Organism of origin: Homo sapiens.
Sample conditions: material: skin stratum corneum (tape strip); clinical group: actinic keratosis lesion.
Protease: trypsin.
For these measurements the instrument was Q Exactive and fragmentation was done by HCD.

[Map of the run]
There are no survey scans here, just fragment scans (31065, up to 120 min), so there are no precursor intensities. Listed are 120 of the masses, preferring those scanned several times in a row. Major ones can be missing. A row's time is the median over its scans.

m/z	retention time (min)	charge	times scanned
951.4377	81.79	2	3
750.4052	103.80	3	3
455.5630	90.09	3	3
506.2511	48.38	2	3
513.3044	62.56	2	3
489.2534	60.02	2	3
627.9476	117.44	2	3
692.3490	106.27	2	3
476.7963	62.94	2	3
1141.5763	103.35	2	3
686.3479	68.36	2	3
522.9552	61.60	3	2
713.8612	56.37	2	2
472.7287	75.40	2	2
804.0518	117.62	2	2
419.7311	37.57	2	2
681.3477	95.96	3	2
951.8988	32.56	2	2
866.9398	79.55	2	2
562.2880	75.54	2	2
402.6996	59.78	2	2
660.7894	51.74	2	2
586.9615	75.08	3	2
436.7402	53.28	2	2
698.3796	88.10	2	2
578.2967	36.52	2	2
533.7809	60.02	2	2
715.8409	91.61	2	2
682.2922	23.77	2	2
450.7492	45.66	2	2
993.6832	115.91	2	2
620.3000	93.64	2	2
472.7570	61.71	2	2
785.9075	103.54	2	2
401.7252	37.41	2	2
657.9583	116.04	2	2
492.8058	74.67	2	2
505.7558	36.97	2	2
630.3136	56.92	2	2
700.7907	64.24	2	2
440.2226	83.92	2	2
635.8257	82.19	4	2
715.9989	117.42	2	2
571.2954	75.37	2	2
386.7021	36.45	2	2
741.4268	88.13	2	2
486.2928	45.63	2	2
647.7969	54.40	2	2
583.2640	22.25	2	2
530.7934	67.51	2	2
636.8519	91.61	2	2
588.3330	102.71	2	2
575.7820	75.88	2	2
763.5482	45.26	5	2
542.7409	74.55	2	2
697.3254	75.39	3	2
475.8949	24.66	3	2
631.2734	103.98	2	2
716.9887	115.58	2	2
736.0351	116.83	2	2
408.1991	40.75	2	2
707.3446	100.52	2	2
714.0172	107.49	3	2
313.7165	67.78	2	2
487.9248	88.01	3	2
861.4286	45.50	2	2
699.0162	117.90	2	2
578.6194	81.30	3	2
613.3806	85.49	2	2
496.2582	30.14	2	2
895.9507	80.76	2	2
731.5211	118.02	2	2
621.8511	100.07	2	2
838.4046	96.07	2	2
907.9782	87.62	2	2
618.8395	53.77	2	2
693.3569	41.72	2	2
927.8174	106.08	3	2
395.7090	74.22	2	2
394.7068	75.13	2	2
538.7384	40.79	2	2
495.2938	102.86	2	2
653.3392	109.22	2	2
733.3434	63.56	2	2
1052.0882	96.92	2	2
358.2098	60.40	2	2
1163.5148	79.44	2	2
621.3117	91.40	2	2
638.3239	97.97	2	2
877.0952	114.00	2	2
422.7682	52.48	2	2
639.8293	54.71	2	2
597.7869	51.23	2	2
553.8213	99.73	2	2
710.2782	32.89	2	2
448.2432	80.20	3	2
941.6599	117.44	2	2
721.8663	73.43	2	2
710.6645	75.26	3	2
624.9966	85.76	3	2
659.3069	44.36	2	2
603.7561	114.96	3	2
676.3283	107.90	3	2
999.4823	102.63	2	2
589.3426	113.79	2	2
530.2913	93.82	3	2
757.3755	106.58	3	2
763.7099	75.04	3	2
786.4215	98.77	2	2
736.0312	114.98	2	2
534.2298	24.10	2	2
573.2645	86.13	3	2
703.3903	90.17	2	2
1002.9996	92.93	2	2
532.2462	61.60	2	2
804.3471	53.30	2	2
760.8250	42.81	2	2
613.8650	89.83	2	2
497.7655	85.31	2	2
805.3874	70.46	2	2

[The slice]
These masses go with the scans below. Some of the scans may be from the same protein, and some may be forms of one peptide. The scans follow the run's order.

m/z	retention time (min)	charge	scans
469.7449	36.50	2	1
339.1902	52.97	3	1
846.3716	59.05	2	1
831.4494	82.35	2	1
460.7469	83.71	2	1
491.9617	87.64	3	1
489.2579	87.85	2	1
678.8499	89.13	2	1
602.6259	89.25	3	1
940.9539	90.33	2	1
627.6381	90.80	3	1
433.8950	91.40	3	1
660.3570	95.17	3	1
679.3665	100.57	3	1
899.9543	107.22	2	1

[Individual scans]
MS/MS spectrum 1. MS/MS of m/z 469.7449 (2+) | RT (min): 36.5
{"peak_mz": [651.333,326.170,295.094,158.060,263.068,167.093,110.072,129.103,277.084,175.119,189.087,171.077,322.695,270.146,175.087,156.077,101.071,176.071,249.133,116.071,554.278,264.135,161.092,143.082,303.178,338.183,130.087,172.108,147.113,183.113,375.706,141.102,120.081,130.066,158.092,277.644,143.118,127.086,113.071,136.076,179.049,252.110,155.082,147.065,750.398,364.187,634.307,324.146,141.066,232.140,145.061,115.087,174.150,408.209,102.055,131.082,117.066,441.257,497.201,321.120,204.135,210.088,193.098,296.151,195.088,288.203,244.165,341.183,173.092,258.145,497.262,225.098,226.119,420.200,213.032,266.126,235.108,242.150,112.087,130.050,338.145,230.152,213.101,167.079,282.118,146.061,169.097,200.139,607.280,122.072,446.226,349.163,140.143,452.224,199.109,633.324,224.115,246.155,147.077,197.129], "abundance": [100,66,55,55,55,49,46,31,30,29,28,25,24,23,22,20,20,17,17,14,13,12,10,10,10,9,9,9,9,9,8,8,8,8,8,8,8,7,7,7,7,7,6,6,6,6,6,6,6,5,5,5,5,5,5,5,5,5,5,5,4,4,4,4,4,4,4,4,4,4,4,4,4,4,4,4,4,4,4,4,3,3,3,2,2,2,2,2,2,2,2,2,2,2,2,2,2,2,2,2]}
Proposed peptides:
1. STVPGH(cam)AGR (prob. 90%)
Matched peaks: 110.072 -> immonium H; 112.087 -> immonium R-NH3; 158.092 -> y1-NH3+; 161.092 -> a2+; 171.077 -> b2-H2O+; 175.119 -> y1+; 189.087 -> b2+; 232.140 -> y2+; 249.133 -> y4++; 270.146 -> b3-H2O+; 277.644 -> y5++; 303.178 -> y3+; 326.170 -> y6++; 349.163 -> internal PGH(cam); 375.706 -> y7++; 420.200 -> internal PGH(cam)A; 497.262 -> y4+; 554.278 -> y5+; 634.307 -> y6-NH3+; 651.333 -> y6+; 750.398 -> y7+

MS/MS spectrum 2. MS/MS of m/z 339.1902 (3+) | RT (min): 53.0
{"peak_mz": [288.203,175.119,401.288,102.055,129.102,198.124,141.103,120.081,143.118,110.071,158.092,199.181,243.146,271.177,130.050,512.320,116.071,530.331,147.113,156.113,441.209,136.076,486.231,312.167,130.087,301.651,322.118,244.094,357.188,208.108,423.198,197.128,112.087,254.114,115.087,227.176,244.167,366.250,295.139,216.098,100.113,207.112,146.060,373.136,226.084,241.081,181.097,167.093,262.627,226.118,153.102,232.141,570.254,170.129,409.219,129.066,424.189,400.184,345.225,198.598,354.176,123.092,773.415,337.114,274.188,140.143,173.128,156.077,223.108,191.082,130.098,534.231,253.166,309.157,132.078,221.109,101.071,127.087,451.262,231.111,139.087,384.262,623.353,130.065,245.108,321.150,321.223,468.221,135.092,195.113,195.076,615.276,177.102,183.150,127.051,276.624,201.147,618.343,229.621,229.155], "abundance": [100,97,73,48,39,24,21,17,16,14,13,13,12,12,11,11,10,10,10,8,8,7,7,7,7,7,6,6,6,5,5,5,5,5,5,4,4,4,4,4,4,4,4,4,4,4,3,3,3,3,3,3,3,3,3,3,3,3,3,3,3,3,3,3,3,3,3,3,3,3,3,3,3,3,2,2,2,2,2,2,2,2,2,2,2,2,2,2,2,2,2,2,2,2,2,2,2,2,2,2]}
Proposed peptides:
1. (cam)-GKNEELIR (prob. 85%)
Matched peaks: 102.055 -> immonium E; 112.087 -> immonium R-NH3; 158.092 -> y1-NH3+; 175.119 -> y1+; 199.181 -> internal LI-CO; 201.147 -> y3++; 216.098 -> internal NE-CO; 226.084 -> internal NE-H2O; 226.118 -> b2-NH3+; 227.176 -> internal LI; 243.146 -> b2+; 244.094 -> internal NE; 271.177 -> y2-NH3+; 288.203 -> y2+; 357.188 -> b3+; 373.136 -> internal NEE; 384.262 -> y3-NH3+; 401.288 -> y3+; 451.262 -> y7++; 468.221 -> b4-H2O+; 486.231 -> b4+; 512.320 -> y4-H2O+; 530.331 -> y4+; 615.276 -> b5+; 773.415 -> y6+

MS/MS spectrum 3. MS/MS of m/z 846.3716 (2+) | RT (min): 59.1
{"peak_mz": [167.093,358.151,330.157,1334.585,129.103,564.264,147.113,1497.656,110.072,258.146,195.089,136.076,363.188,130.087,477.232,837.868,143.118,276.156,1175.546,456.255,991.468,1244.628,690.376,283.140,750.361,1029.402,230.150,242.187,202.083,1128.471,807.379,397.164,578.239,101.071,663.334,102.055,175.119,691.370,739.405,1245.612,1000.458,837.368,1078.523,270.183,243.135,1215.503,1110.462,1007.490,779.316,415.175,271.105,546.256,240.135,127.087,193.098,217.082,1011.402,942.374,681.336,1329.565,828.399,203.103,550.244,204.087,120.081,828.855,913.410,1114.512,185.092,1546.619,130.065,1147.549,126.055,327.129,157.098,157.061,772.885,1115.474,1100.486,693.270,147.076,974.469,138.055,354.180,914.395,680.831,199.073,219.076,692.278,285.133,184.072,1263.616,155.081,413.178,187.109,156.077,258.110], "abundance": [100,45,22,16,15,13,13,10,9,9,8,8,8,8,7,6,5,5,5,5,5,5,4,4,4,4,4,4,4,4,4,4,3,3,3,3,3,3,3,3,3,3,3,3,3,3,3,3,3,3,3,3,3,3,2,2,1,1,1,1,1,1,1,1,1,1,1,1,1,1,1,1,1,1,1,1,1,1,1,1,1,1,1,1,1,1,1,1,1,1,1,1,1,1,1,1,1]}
Proposed peptides:
1. H(cam)YGYNSYSVSNSEK (prob. 70%)
2. (cam)-HYGYNSYSVSNSEK (prob. 15%)
Matched peaks (best match): 102.055 -> immonium E; 110.072 -> immonium H; 129.103 -> y1-H2O+; 130.087 -> y1-NH3+; 136.076 -> immonium Y; 147.113 -> y1+; 167.093 -> a1+; 184.072 -> internal NS-H2O; 187.109 -> internal SV; 199.073 -> internal SE-H2O; 202.083 -> internal NS; 217.082 -> internal SE; 258.146 -> y2-H2O+; 276.156 -> y2+; 330.157 -> a2+; 358.151 -> b2+; 363.188 -> y3+; 397.164 -> b3-H2O+; 415.175 -> b3+; 477.232 -> y4+; 546.256 -> y5-H2O+; 550.244 -> a4+; 564.264 -> y5+; 578.239 -> b4+; 663.334 -> y6+; 692.278 -> b5+; 750.361 -> y7+; 779.316 -> b6+; 837.368 -> parent-H2O++; 837.868 -> parent-NH3++; 913.410 -> y8+; 942.374 -> b7+; 1000.458 -> y9+; 1011.402 -> b8-H2O+; 1029.402 -> b8+; 1100.486 -> a9+; 1110.462 -> b9-H2O+; 1114.512 -> y10+; 1128.471 -> b9+; 1215.503 -> b10+; 1329.565 -> b11+; 1334.585 -> y12+; 1497.656 -> y13+

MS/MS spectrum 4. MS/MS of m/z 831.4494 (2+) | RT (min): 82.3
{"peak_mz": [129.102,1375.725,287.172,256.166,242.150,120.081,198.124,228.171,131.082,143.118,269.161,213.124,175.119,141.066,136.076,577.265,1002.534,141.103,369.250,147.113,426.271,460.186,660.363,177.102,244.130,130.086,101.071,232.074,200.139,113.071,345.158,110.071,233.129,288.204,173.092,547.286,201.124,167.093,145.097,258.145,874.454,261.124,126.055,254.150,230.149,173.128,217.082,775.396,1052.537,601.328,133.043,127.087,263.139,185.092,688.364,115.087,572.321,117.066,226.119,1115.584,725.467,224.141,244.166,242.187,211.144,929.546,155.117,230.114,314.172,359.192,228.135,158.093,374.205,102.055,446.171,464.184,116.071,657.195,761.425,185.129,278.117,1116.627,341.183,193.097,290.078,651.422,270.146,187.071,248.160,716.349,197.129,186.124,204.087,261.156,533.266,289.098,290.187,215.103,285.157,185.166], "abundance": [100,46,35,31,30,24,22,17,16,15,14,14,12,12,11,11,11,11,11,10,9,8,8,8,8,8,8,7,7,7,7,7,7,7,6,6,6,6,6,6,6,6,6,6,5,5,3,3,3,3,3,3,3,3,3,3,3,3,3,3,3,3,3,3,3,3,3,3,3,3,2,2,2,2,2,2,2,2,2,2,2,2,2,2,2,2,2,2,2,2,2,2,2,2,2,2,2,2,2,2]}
Proposed peptides:
1. (cam)-TKPYIQVDIGGGQTK (prob. 75%)
Matched peaks: 101.071 -> immonium Q; 129.102 -> y1-H2O+; 130.086 -> y1-NH3+; 131.082 -> a1+; 136.076 -> immonium Y; 147.113 -> y1+; 228.135 -> internal IGG; 230.149 -> y2-H2O+; 248.160 -> y2+; 269.161 -> b2-H2O+; 270.146 -> b2-NH3+; 285.157 -> internal IGGG; 287.172 -> b2+; 359.192 -> y3-NH3+; 374.205 -> internal PYI; 547.286 -> b4+; 660.363 -> b5+; 688.364 -> y13++; 775.396 -> y8+; 874.454 -> y9+; 1002.534 -> b8+; 1375.725 -> y13+

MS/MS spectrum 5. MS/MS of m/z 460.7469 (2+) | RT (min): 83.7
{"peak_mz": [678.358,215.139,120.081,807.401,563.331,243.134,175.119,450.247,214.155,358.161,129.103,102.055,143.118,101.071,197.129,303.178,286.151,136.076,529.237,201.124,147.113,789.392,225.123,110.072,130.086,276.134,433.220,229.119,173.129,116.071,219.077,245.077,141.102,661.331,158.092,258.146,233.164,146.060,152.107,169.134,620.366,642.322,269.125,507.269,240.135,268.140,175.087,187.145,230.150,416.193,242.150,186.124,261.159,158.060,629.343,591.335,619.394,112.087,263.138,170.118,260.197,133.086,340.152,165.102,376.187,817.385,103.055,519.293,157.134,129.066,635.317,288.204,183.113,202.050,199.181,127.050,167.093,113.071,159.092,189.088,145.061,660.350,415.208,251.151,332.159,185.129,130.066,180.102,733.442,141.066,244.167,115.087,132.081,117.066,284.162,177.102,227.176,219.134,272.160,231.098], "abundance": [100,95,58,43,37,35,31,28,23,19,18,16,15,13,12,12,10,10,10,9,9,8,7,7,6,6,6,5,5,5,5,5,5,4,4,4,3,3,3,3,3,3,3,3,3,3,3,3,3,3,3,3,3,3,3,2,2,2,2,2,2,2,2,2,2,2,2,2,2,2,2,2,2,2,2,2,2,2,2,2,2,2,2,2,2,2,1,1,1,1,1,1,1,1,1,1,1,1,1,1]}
Proposed peptides:
1. LEDLFQR (prob. 98%)
Matched peaks: 101.071 -> immonium Q; 102.055 -> immonium E; 112.087 -> immonium R-NH3; 120.081 -> immonium F; 158.092 -> y1-NH3+; 175.119 -> y1+; 201.124 -> internal DL-CO; 215.139 -> a2+; 225.123 -> b2-H2O+; 229.119 -> internal DL; 233.164 -> internal LF-CO; 243.134 -> b2+; 245.077 -> internal ED; 261.159 -> internal LF; 276.134 -> internal FQ; 286.151 -> y2-NH3+; 303.178 -> y2+; 340.152 -> b3-H2O+; 358.161 -> b3+; 376.187 -> internal DLF; 433.220 -> y3-NH3+; 450.247 -> y3+; 563.331 -> y4+; 660.350 -> y5-H2O+; 661.331 -> y5-NH3+; 678.358 -> y5+; 789.392 -> y6-H2O+; 807.401 -> y6+

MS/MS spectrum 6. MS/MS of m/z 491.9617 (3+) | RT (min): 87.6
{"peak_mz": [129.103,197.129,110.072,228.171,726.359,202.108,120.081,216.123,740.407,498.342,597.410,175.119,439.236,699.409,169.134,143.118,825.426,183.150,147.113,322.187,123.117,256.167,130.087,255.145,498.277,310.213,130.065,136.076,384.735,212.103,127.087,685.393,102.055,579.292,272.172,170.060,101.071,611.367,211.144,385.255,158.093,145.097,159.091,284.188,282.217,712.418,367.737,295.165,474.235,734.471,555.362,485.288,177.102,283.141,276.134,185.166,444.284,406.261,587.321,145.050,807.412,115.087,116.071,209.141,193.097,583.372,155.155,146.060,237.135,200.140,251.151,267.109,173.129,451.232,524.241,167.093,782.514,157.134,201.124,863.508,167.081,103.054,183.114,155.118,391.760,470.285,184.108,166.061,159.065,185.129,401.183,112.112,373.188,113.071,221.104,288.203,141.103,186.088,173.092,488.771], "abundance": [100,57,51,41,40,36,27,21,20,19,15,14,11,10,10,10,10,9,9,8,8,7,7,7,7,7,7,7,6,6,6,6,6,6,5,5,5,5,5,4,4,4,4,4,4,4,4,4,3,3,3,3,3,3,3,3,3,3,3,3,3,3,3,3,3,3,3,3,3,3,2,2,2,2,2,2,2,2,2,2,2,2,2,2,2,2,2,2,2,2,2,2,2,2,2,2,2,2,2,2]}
Proposed peptides: unassigned

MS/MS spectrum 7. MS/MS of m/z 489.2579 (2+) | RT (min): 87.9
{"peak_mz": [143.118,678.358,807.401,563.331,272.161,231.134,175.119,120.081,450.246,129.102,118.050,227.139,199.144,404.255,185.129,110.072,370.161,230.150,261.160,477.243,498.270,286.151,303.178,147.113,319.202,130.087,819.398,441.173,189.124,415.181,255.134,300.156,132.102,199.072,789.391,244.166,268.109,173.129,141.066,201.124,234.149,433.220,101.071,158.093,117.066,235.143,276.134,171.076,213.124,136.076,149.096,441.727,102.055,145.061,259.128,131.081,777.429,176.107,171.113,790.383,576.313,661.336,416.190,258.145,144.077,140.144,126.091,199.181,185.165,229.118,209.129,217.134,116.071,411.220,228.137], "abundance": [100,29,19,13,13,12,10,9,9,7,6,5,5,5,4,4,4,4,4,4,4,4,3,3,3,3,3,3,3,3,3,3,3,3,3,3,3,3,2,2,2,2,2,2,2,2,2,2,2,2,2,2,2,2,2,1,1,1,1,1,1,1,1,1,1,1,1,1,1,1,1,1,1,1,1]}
Compared with scan 5, the neutral mass is about 57.02 Da heavier. Recurring here: that scan's y1+, y2+, y3+, y4+, y5+ and y6+. Moved by the same mass: that scan's b2+ to 300.156, b3+ to 415.181.
Proposed peptides:
1. (cam)-LEDLFQR (prob. 85%)
Matched peaks: 101.071 -> immonium Q; 102.055 -> immonium E; 120.081 -> immonium F; 143.118 -> a1+; 158.093 -> y1-NH3+; 171.113 -> b1+; 175.119 -> y1+; 201.124 -> internal DL-CO; 229.118 -> internal DL; 261.160 -> internal LF; 272.161 -> a2+; 276.134 -> internal FQ; 286.151 -> y2-NH3+; 300.156 -> b2+; 303.178 -> y2+; 415.181 -> b3+; 433.220 -> y3-NH3+; 450.246 -> y3+; 563.331 -> y4+; 661.336 -> y5-NH3+; 678.358 -> y5+; 789.391 -> y6-H2O+; 807.401 -> y6+

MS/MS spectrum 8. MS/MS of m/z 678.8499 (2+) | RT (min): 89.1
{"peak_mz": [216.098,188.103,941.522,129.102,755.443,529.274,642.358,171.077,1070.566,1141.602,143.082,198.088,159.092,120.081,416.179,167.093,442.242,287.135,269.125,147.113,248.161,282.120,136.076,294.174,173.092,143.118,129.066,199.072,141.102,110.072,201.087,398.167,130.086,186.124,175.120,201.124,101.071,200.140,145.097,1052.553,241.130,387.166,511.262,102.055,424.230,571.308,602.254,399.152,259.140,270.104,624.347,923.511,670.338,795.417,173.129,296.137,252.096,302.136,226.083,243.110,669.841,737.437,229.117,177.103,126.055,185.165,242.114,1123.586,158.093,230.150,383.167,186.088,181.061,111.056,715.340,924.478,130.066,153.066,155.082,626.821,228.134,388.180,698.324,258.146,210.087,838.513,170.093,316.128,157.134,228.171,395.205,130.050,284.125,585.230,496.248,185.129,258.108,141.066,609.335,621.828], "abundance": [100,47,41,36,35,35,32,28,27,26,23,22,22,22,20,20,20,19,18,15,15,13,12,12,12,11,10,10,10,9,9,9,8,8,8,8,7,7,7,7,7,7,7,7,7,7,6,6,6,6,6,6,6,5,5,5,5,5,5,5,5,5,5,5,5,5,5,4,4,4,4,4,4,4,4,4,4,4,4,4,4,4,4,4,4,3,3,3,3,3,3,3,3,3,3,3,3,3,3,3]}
Proposed peptides:
1. NTAEWLLSH(cam)TK (prob. 90%)
Matched peaks: 102.055 -> immonium E; 110.072 -> immonium H; 129.102 -> y1-H2O+; 130.086 -> y1-NH3+; 145.097 -> internal TA-CO; 147.113 -> y1+; 155.082 -> internal TA-H2O; 159.092 -> immonium W; 173.092 -> internal TA; 173.129 -> internal LS-CO; 188.103 -> a2+; 198.088 -> b2-H2O+; 199.072 -> b2-NH3+; 201.087 -> internal AE; 201.124 -> internal LS; 216.098 -> b2+; 230.150 -> y2-H2O+; 248.161 -> y2+; 259.140 -> a3+; 269.125 -> b3-H2O+; 282.120 -> internal SH(cam); 284.125 -> internal TAE-H2O; 287.135 -> b3+; 296.137 -> internal H(cam)T; 302.136 -> internal TAE; 316.128 -> internal EW; 383.167 -> internal SH(cam)T; 387.166 -> internal AEW; 395.205 -> internal LSH(cam); 398.167 -> b4-H2O+; 399.152 -> b4-NH3+; 416.179 -> b4+; 424.230 -> y3-H2O+; 442.242 -> y3+; 511.262 -> y4-H2O+; 529.274 -> y4+; 571.308 -> y9++; 585.230 -> b5-NH3+; 602.254 -> b5+; 621.828 -> y10++; 624.347 -> y5-H2O+; 642.358 -> y5+; 669.841 -> parent-H2O++; 670.338 -> parent-NH3++; 715.340 -> b6+; 737.437 -> y6-H2O+; 755.443 -> y6+; 923.511 -> y7-H2O+; 941.522 -> y7+; 1052.553 -> y8-H2O+; 1070.566 -> y8+; 1123.586 -> y9-H2O+; 1141.602 -> y9+

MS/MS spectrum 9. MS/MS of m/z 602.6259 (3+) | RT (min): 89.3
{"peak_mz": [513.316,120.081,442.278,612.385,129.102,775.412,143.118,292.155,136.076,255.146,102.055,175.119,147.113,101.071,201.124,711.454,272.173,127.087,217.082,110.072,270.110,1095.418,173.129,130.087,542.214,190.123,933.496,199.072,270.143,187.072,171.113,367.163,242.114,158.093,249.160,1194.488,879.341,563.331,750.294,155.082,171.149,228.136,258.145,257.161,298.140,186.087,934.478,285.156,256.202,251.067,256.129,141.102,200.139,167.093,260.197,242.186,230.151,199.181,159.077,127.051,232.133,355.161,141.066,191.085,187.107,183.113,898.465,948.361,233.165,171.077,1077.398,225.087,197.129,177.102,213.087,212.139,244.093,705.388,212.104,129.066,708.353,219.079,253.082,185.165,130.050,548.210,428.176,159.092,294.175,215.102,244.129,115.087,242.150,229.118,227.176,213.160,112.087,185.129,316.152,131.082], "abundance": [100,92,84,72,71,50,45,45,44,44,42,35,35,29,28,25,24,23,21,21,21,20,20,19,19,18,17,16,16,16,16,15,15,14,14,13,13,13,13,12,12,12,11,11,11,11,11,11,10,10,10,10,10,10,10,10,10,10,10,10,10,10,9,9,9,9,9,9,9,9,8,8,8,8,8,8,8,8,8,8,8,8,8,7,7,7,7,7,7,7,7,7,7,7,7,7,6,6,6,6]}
Proposed peptides:
1. GQD(-h2o)HC(cam)GIESEVVAGIPR (prob. 80%)
Matched peaks: 101.071 -> immonium Q; 102.055 -> immonium E; 110.072 -> immonium H; 112.087 -> immonium R-NH3; 158.093 -> a2+; 175.119 -> y1+; 186.087 -> b2+; 228.136 -> internal VAG; 242.150 -> internal AGI; 255.146 -> y2-NH3+; 257.161 -> y5++; 272.173 -> y2+; 298.140 -> internal SEV-H2O; 316.152 -> internal SEV; 442.278 -> y4+; 513.316 -> y5+; 548.210 -> b10++; 612.385 -> y6+; 711.454 -> y7+; 750.294 -> b7+; 879.341 -> b8+; 948.361 -> b9-H2O+; 1077.398 -> b10-H2O+; 1095.418 -> b10+; 1194.488 -> b11+

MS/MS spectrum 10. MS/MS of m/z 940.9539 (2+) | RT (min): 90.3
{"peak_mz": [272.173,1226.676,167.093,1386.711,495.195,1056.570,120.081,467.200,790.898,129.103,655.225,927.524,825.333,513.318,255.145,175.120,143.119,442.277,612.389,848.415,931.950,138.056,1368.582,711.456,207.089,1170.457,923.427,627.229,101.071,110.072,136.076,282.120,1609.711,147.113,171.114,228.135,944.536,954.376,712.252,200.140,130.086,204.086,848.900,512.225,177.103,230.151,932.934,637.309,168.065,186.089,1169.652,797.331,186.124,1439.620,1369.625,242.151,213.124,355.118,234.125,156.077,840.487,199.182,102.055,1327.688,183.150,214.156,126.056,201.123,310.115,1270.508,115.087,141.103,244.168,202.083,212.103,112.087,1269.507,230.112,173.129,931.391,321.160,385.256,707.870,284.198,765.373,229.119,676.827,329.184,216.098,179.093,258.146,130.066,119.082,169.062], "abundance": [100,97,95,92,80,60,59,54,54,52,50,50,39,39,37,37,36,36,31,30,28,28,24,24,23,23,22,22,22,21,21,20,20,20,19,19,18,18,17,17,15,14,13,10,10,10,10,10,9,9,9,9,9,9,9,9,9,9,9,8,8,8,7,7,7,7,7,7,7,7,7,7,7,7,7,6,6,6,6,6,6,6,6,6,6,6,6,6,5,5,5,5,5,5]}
Proposed peptides:
1. GQDH(cam)C(cam)GIESEVVAGIPR (prob. 75%)
Matched peaks: 101.071 -> immonium Q; 102.055 -> immonium E; 110.072 -> immonium H; 112.087 -> immonium R-NH3; 143.119 -> internal GI-CO; 169.062 -> b2-NH3+; 171.114 -> internal GI; 175.120 -> y1+; 186.089 -> b2+; 201.123 -> internal EV-CO; 228.135 -> internal VAG; 229.119 -> internal EV; 242.151 -> internal AGI; 255.145 -> y2-NH3+; 272.173 -> y2+; 282.120 -> internal DH(cam)-CO; 310.115 -> internal DH(cam); 355.118 -> internal H(cam)C(cam); 385.256 -> y3+; 442.277 -> y4+; 467.200 -> a4+; 495.195 -> b4+; 513.318 -> y5+; 612.389 -> y6+; 627.229 -> a5+; 655.225 -> b5+; 711.456 -> y7+; 712.252 -> b6+; 790.898 -> y14++; 825.333 -> b7+; 840.487 -> y8+; 848.415 -> y15++; 927.524 -> y9+; 931.950 -> parent-H2O++; 954.376 -> b8+; 1056.570 -> y10+; 1169.652 -> y11+; 1170.457 -> b10+; 1226.676 -> y12+; 1269.507 -> b11+; 1270.508 -> b11+ iso1; 1368.582 -> b12+; 1386.711 -> y13+; 1439.620 -> b13+; 1609.711 -> b15+

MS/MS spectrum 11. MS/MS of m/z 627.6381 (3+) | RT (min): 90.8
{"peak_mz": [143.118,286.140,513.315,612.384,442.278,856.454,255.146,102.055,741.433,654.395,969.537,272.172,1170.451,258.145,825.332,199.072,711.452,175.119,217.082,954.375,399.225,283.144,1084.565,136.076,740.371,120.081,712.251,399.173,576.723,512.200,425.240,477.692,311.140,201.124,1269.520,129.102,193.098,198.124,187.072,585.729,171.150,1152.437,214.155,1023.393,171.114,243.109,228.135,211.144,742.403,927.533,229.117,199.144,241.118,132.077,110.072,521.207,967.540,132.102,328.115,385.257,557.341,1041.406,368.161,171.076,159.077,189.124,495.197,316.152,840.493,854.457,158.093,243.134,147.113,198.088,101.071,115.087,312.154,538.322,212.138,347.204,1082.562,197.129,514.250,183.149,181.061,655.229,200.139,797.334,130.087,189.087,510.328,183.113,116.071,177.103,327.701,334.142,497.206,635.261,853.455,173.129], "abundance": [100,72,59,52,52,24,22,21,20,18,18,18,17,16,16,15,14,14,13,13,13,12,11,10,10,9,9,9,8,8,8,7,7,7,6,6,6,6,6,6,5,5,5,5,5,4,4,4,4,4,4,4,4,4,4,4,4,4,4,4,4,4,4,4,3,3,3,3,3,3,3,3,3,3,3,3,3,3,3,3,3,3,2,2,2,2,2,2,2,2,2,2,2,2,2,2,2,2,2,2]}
Proposed peptides:
1. (cam)-GQDHC(cam)GIESEVVAGIPR (prob. 55%)
Matched peaks: 101.071 -> immonium Q; 102.055 -> immonium E; 110.072 -> immonium H; 158.093 -> y1-NH3+; 175.119 -> y1+; 228.135 -> internal VAG; 243.109 -> b2+; 255.146 -> y2-NH3+; 272.172 -> y2+; 316.152 -> internal SEV; 328.115 -> b5++; 385.257 -> y3+; 399.225 -> internal EVVA; 442.278 -> y4+; 477.692 -> b8++; 495.197 -> b4+; 512.200 -> b9-H2O++; 513.315 -> y5+; 521.207 -> b9++; 576.723 -> b10-H2O++; 585.729 -> b10++; 612.384 -> y6+; 635.261 -> b11++; 655.229 -> b5+; 711.452 -> y7+; 712.251 -> b6+; 797.334 -> a7+; 825.332 -> b7+; 840.493 -> y8+; 927.533 -> y9+; 954.375 -> b8+; 1023.393 -> b9-H2O+; 1041.406 -> b9+; 1152.437 -> b10-H2O+; 1170.451 -> b10+; 1269.520 -> b11+

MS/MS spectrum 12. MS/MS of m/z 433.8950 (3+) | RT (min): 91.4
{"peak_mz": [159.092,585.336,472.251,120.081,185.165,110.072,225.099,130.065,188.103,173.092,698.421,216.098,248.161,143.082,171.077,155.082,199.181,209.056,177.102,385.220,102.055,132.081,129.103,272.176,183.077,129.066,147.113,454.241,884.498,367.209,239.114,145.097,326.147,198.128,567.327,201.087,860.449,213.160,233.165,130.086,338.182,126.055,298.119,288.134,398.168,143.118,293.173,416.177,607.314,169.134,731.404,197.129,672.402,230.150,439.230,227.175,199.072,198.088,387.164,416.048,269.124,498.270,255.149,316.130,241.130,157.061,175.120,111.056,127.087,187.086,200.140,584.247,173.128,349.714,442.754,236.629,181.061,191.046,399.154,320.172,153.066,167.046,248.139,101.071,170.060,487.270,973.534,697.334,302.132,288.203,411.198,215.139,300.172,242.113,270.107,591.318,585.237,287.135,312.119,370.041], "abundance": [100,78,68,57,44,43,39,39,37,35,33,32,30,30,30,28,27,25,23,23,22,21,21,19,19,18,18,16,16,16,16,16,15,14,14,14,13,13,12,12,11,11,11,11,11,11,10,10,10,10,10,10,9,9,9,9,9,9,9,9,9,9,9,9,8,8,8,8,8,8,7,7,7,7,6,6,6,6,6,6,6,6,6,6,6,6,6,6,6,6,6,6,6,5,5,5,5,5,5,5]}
Relative to scan 8, the neutral mass is about 57.02 Da lighter. The peaks in common include that scan's b2+, b3+, b4+, y1+ and y2+. Shifted by that mass: that scan's y3+ to 385.220, y4+ to 472.251, y5+ to 585.336, y6+ to 698.421, y7+ to 884.498.
Proposed peptides:
1. NTAEWLLSHTK (prob. 99%)
Matched peaks: 102.055 -> immonium E; 110.072 -> immonium H; 129.103 -> y1-H2O+; 130.086 -> y1-NH3+; 145.097 -> internal TA-CO; 147.113 -> y1+; 155.082 -> internal TA-H2O; 159.092 -> immonium W; 173.092 -> internal TA; 183.077 -> internal AE-H2O; 188.103 -> a2+; 198.088 -> b2-H2O+; 199.072 -> b2-NH3+; 199.181 -> internal LL-CO; 201.087 -> internal AE; 216.098 -> b2+; 225.099 -> internal SH; 227.175 -> internal LL; 230.150 -> y2-H2O+; 236.629 -> y4++; 239.114 -> internal HT; 248.161 -> y2+; 269.124 -> b3-H2O+; 270.107 -> b3-NH3+; 272.176 -> internal WL-CO; 287.135 -> b3+; 288.134 -> internal EW-CO; 293.173 -> y5++; 298.119 -> internal EW-H2O; 300.172 -> internal WL; 316.130 -> internal EW; 320.172 -> internal LSH-H2O; 326.147 -> internal SHT; 338.182 -> internal LSH; 349.714 -> y6++; 367.209 -> y3-H2O+; 385.220 -> y3+; 387.164 -> internal AEW; 398.168 -> b4-H2O+; 399.154 -> b4-NH3+; 416.177 -> b4+; 439.230 -> internal LSHT; 442.754 -> y7++; 454.241 -> y4-H2O+; 472.251 -> y4+; 498.270 -> y8-H2O++; 567.327 -> y5-H2O+; 584.247 -> b5-H2O+; 585.237 -> b5-NH3+; 585.336 -> y5+; 697.334 -> b6-H2O+; 698.421 -> y6+; 884.498 -> y7+

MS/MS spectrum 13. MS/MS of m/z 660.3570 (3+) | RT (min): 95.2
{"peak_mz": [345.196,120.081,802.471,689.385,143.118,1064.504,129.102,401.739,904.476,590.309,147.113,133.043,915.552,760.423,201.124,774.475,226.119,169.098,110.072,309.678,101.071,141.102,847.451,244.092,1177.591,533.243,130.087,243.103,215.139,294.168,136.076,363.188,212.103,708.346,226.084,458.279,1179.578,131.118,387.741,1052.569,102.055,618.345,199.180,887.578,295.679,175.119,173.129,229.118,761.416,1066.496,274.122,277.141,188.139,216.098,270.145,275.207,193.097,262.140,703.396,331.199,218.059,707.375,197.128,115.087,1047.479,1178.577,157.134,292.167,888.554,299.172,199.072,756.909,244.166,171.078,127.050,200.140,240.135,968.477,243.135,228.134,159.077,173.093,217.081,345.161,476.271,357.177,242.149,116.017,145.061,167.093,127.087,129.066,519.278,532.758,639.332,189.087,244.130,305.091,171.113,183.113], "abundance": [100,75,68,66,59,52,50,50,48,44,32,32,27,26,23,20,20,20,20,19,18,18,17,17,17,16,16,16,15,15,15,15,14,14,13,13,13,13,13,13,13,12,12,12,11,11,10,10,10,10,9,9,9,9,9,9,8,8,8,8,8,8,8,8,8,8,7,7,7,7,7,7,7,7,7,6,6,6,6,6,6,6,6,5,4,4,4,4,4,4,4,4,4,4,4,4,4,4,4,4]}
Proposed peptides:
1. HRPQVAIIC(cam)GSGLGGLTDK (prob. 99%)
Matched peaks: 101.071 -> immonium Q; 110.072 -> immonium H; 127.050 -> internal GS-H2O; 129.102 -> y1-H2O+; 130.087 -> y1-NH3+; 133.043 -> immonium C(cam); 143.118 -> internal VA-CO; 145.061 -> internal GS; 147.113 -> y1+; 171.113 -> internal VA; 173.093 -> y3-H2O++; 189.087 -> internal TD-CO; 197.128 -> internal LT-H2O; 199.072 -> internal TD-H2O; 200.140 -> internal QV-CO; 215.139 -> internal LT; 217.081 -> internal TD; 218.059 -> internal C(cam)G; 226.119 -> internal PQ; 228.134 -> internal QV; 244.130 -> y2-H2O+; 262.140 -> y2+; 274.122 -> internal IC(cam); 277.141 -> b2-NH3+; 294.168 -> b2+; 299.172 -> internal QVA; 305.091 -> internal C(cam)GS; 309.678 -> b5++; 345.196 -> b6++; 363.188 -> y3+; 401.739 -> b7++; 458.279 -> b8++; 476.271 -> y4+; 519.278 -> b4+; 532.758 -> y11++; 590.309 -> y6+; 618.345 -> b5+; 689.385 -> b6+; 703.396 -> y7+; 760.423 -> y8+; 774.475 -> a7+; 802.471 -> b7+; 847.451 -> y9+; 904.476 -> y10+; 915.552 -> b8+; 1047.479 -> y11-NH3+; 1064.504 -> y11+; 1177.591 -> y12+

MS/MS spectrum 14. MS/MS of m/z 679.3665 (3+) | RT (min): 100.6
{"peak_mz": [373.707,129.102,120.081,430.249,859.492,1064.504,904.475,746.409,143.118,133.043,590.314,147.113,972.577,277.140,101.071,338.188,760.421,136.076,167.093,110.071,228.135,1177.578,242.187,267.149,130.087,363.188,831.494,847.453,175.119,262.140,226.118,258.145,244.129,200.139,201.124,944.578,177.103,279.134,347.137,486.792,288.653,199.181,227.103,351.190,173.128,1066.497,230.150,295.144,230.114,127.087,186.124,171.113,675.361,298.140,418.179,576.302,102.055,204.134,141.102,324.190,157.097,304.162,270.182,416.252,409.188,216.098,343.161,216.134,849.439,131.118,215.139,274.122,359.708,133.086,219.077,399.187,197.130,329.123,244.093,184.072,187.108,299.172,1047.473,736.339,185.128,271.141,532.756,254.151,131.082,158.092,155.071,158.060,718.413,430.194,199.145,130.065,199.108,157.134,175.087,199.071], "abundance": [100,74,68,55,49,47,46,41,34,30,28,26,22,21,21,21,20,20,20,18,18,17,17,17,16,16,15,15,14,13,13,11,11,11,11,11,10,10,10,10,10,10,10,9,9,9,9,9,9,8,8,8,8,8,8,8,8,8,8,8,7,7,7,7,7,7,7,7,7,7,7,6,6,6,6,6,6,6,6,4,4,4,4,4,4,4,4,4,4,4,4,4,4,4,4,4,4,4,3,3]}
Proposed peptides:
1. H(cam)RPQVAIIC(cam)GSGLGGLTDK (prob. 45%)
2. (cam)-HRPQVAIIC(cam)GSGLGGLTDK (prob. 20%)
Matched peaks (best match): 101.071 -> immonium Q; 110.071 -> immonium H; 129.102 -> y1-H2O+; 130.087 -> y1-NH3+; 133.043 -> immonium C(cam); 143.118 -> internal VA-CO; 147.113 -> y1+; 157.134 -> internal AI-CO; 167.093 -> a1+; 171.113 -> internal VA; 185.128 -> internal AI; 197.130 -> internal LT-H2O; 200.139 -> internal QV-CO; 215.139 -> internal LT; 226.118 -> internal PQ; 228.135 -> internal QV; 244.129 -> y2-H2O+; 258.145 -> y5-H2O++; 262.140 -> y2+; 267.149 -> y5++; 274.122 -> internal IC(cam); 288.653 -> b4++; 299.172 -> internal QVA; 338.188 -> b5++; 351.190 -> b2+; 363.188 -> y3+; 373.707 -> b6++; 418.179 -> internal IC(cam)GS; 430.249 -> b7++; 486.792 -> b8++; 532.756 -> y11++; 576.302 -> b4+; 590.314 -> y6+; 718.413 -> a6+; 746.409 -> b6+; 760.421 -> y8+; 831.494 -> a7+; 847.453 -> y9+; 859.492 -> b7+; 904.475 -> y10+; 944.578 -> a8+; 972.577 -> b8+; 1047.473 -> y11-NH3+; 1064.504 -> y11+

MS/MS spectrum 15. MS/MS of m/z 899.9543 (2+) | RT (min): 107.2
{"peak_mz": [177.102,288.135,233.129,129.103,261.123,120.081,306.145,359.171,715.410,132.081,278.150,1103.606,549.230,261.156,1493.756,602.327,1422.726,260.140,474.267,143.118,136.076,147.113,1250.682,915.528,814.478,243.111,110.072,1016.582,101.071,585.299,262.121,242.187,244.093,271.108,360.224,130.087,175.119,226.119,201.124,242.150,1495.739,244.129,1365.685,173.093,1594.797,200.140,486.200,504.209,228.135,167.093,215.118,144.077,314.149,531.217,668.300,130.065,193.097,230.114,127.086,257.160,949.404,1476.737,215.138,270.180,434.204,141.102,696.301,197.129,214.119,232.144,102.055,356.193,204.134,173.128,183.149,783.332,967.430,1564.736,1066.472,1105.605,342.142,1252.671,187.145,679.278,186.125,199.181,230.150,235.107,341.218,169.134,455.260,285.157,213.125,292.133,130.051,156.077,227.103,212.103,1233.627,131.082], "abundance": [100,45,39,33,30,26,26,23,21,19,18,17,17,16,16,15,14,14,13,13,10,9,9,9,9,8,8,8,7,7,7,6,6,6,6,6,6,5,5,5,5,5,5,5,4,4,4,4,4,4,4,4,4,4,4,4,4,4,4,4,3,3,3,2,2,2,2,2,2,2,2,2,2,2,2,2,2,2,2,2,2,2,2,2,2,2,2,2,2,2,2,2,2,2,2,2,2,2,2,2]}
Proposed peptides:
1. (cam)-FTAGDFSTTVIQNVNK (prob. 75%)
Matched peaks: 101.071 -> immonium Q; 120.081 -> immonium F; 129.103 -> y1-H2O+; 130.087 -> y1-NH3+; 147.113 -> y1+; 173.093 -> internal TA; 173.128 -> internal TV-CO; 177.102 -> a1+; 186.125 -> internal NV-CO; 201.124 -> internal TV; 212.103 -> internal TAG-H2O; 214.119 -> internal NV; 230.114 -> internal TAG; 235.107 -> internal FS; 242.150 -> internal IQ; 243.111 -> internal QN; 244.093 -> internal AGD; 244.129 -> y2-NH3+; 261.156 -> y2+; 278.150 -> a2+; 288.135 -> b2-H2O+; 306.145 -> b2+; 341.218 -> internal VIQ; 356.193 -> internal IQN; 359.171 -> b3-H2O+; 360.224 -> y3+; 434.204 -> b4+; 455.260 -> internal VIQN; 474.267 -> y4+; 531.217 -> b5-H2O+; 549.230 -> b5+; 585.299 -> y5-NH3+; 602.327 -> y5+; 668.300 -> a6+; 696.301 -> b6+; 715.410 -> y6+; 783.332 -> b7+; 814.478 -> y7+; 915.528 -> y8+; 1016.582 -> y9+; 1103.606 -> y10+; 1250.682 -> y11+; 1422.726 -> y13+; 1476.737 -> y14-NH3+; 1493.756 -> y14+; 1594.797 -> y15+

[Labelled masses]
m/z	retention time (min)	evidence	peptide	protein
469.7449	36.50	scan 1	STVPGH(cam)AGR	PNP
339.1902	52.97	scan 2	(cam)-GKNEELIR	GDPD3
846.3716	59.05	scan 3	H(cam)YGYNSYSVSNSEK (site uncertain)	CTSB
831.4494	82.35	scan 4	(cam)-TKPYIQVDIGGGQTK (uncertain)	HSPA5, if the peptide is right
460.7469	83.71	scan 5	LEDLFQR	GDPD3
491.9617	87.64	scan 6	unlabelled	-
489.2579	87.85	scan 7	(cam)-LEDLFQR	GDPD3
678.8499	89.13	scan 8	NTAEWLLSH(cam)TK	PNP
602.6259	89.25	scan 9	GQD(-h2o)HC(cam)GIESEVVAGIPR (uncertain)	CTSB, if the peptide is right
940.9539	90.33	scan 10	GQDH(cam)C(cam)GIESEVVAGIPR (uncertain)	CTSB, if the peptide is right
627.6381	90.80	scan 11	(cam)-GQDHC(cam)GIESEVVAGIPR (uncertain)	CTSB, if the peptide is right
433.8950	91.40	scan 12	NTAEWLLSHTK	PNP
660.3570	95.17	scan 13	HRPQVAIIC(cam)GSGLGGLTDK	PNP
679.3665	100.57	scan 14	H(cam)RPQVAIIC(cam)GSGLGGLTDK (only a guess)	PNP, if the peptide is right
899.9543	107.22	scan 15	(cam)-FTAGDFSTTVIQNVNK (uncertain)	ATP6V1D, if the peptide is right

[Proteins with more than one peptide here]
- Scans 1, 8, 12 and 13: 3 peptides of Purine nucleoside phosphorylase (PNP, P00491). These scans cover residues 12-41 and 59-67 of its 289 residues. Scan 14 may belong here too.
- Scans 2, 5 and 7: 2 peptides of Lysophospholipase D GDPD3 (GDPD3, Q7L5L3). These scans cover residues 135-141 and 153-160 of its 318 residues.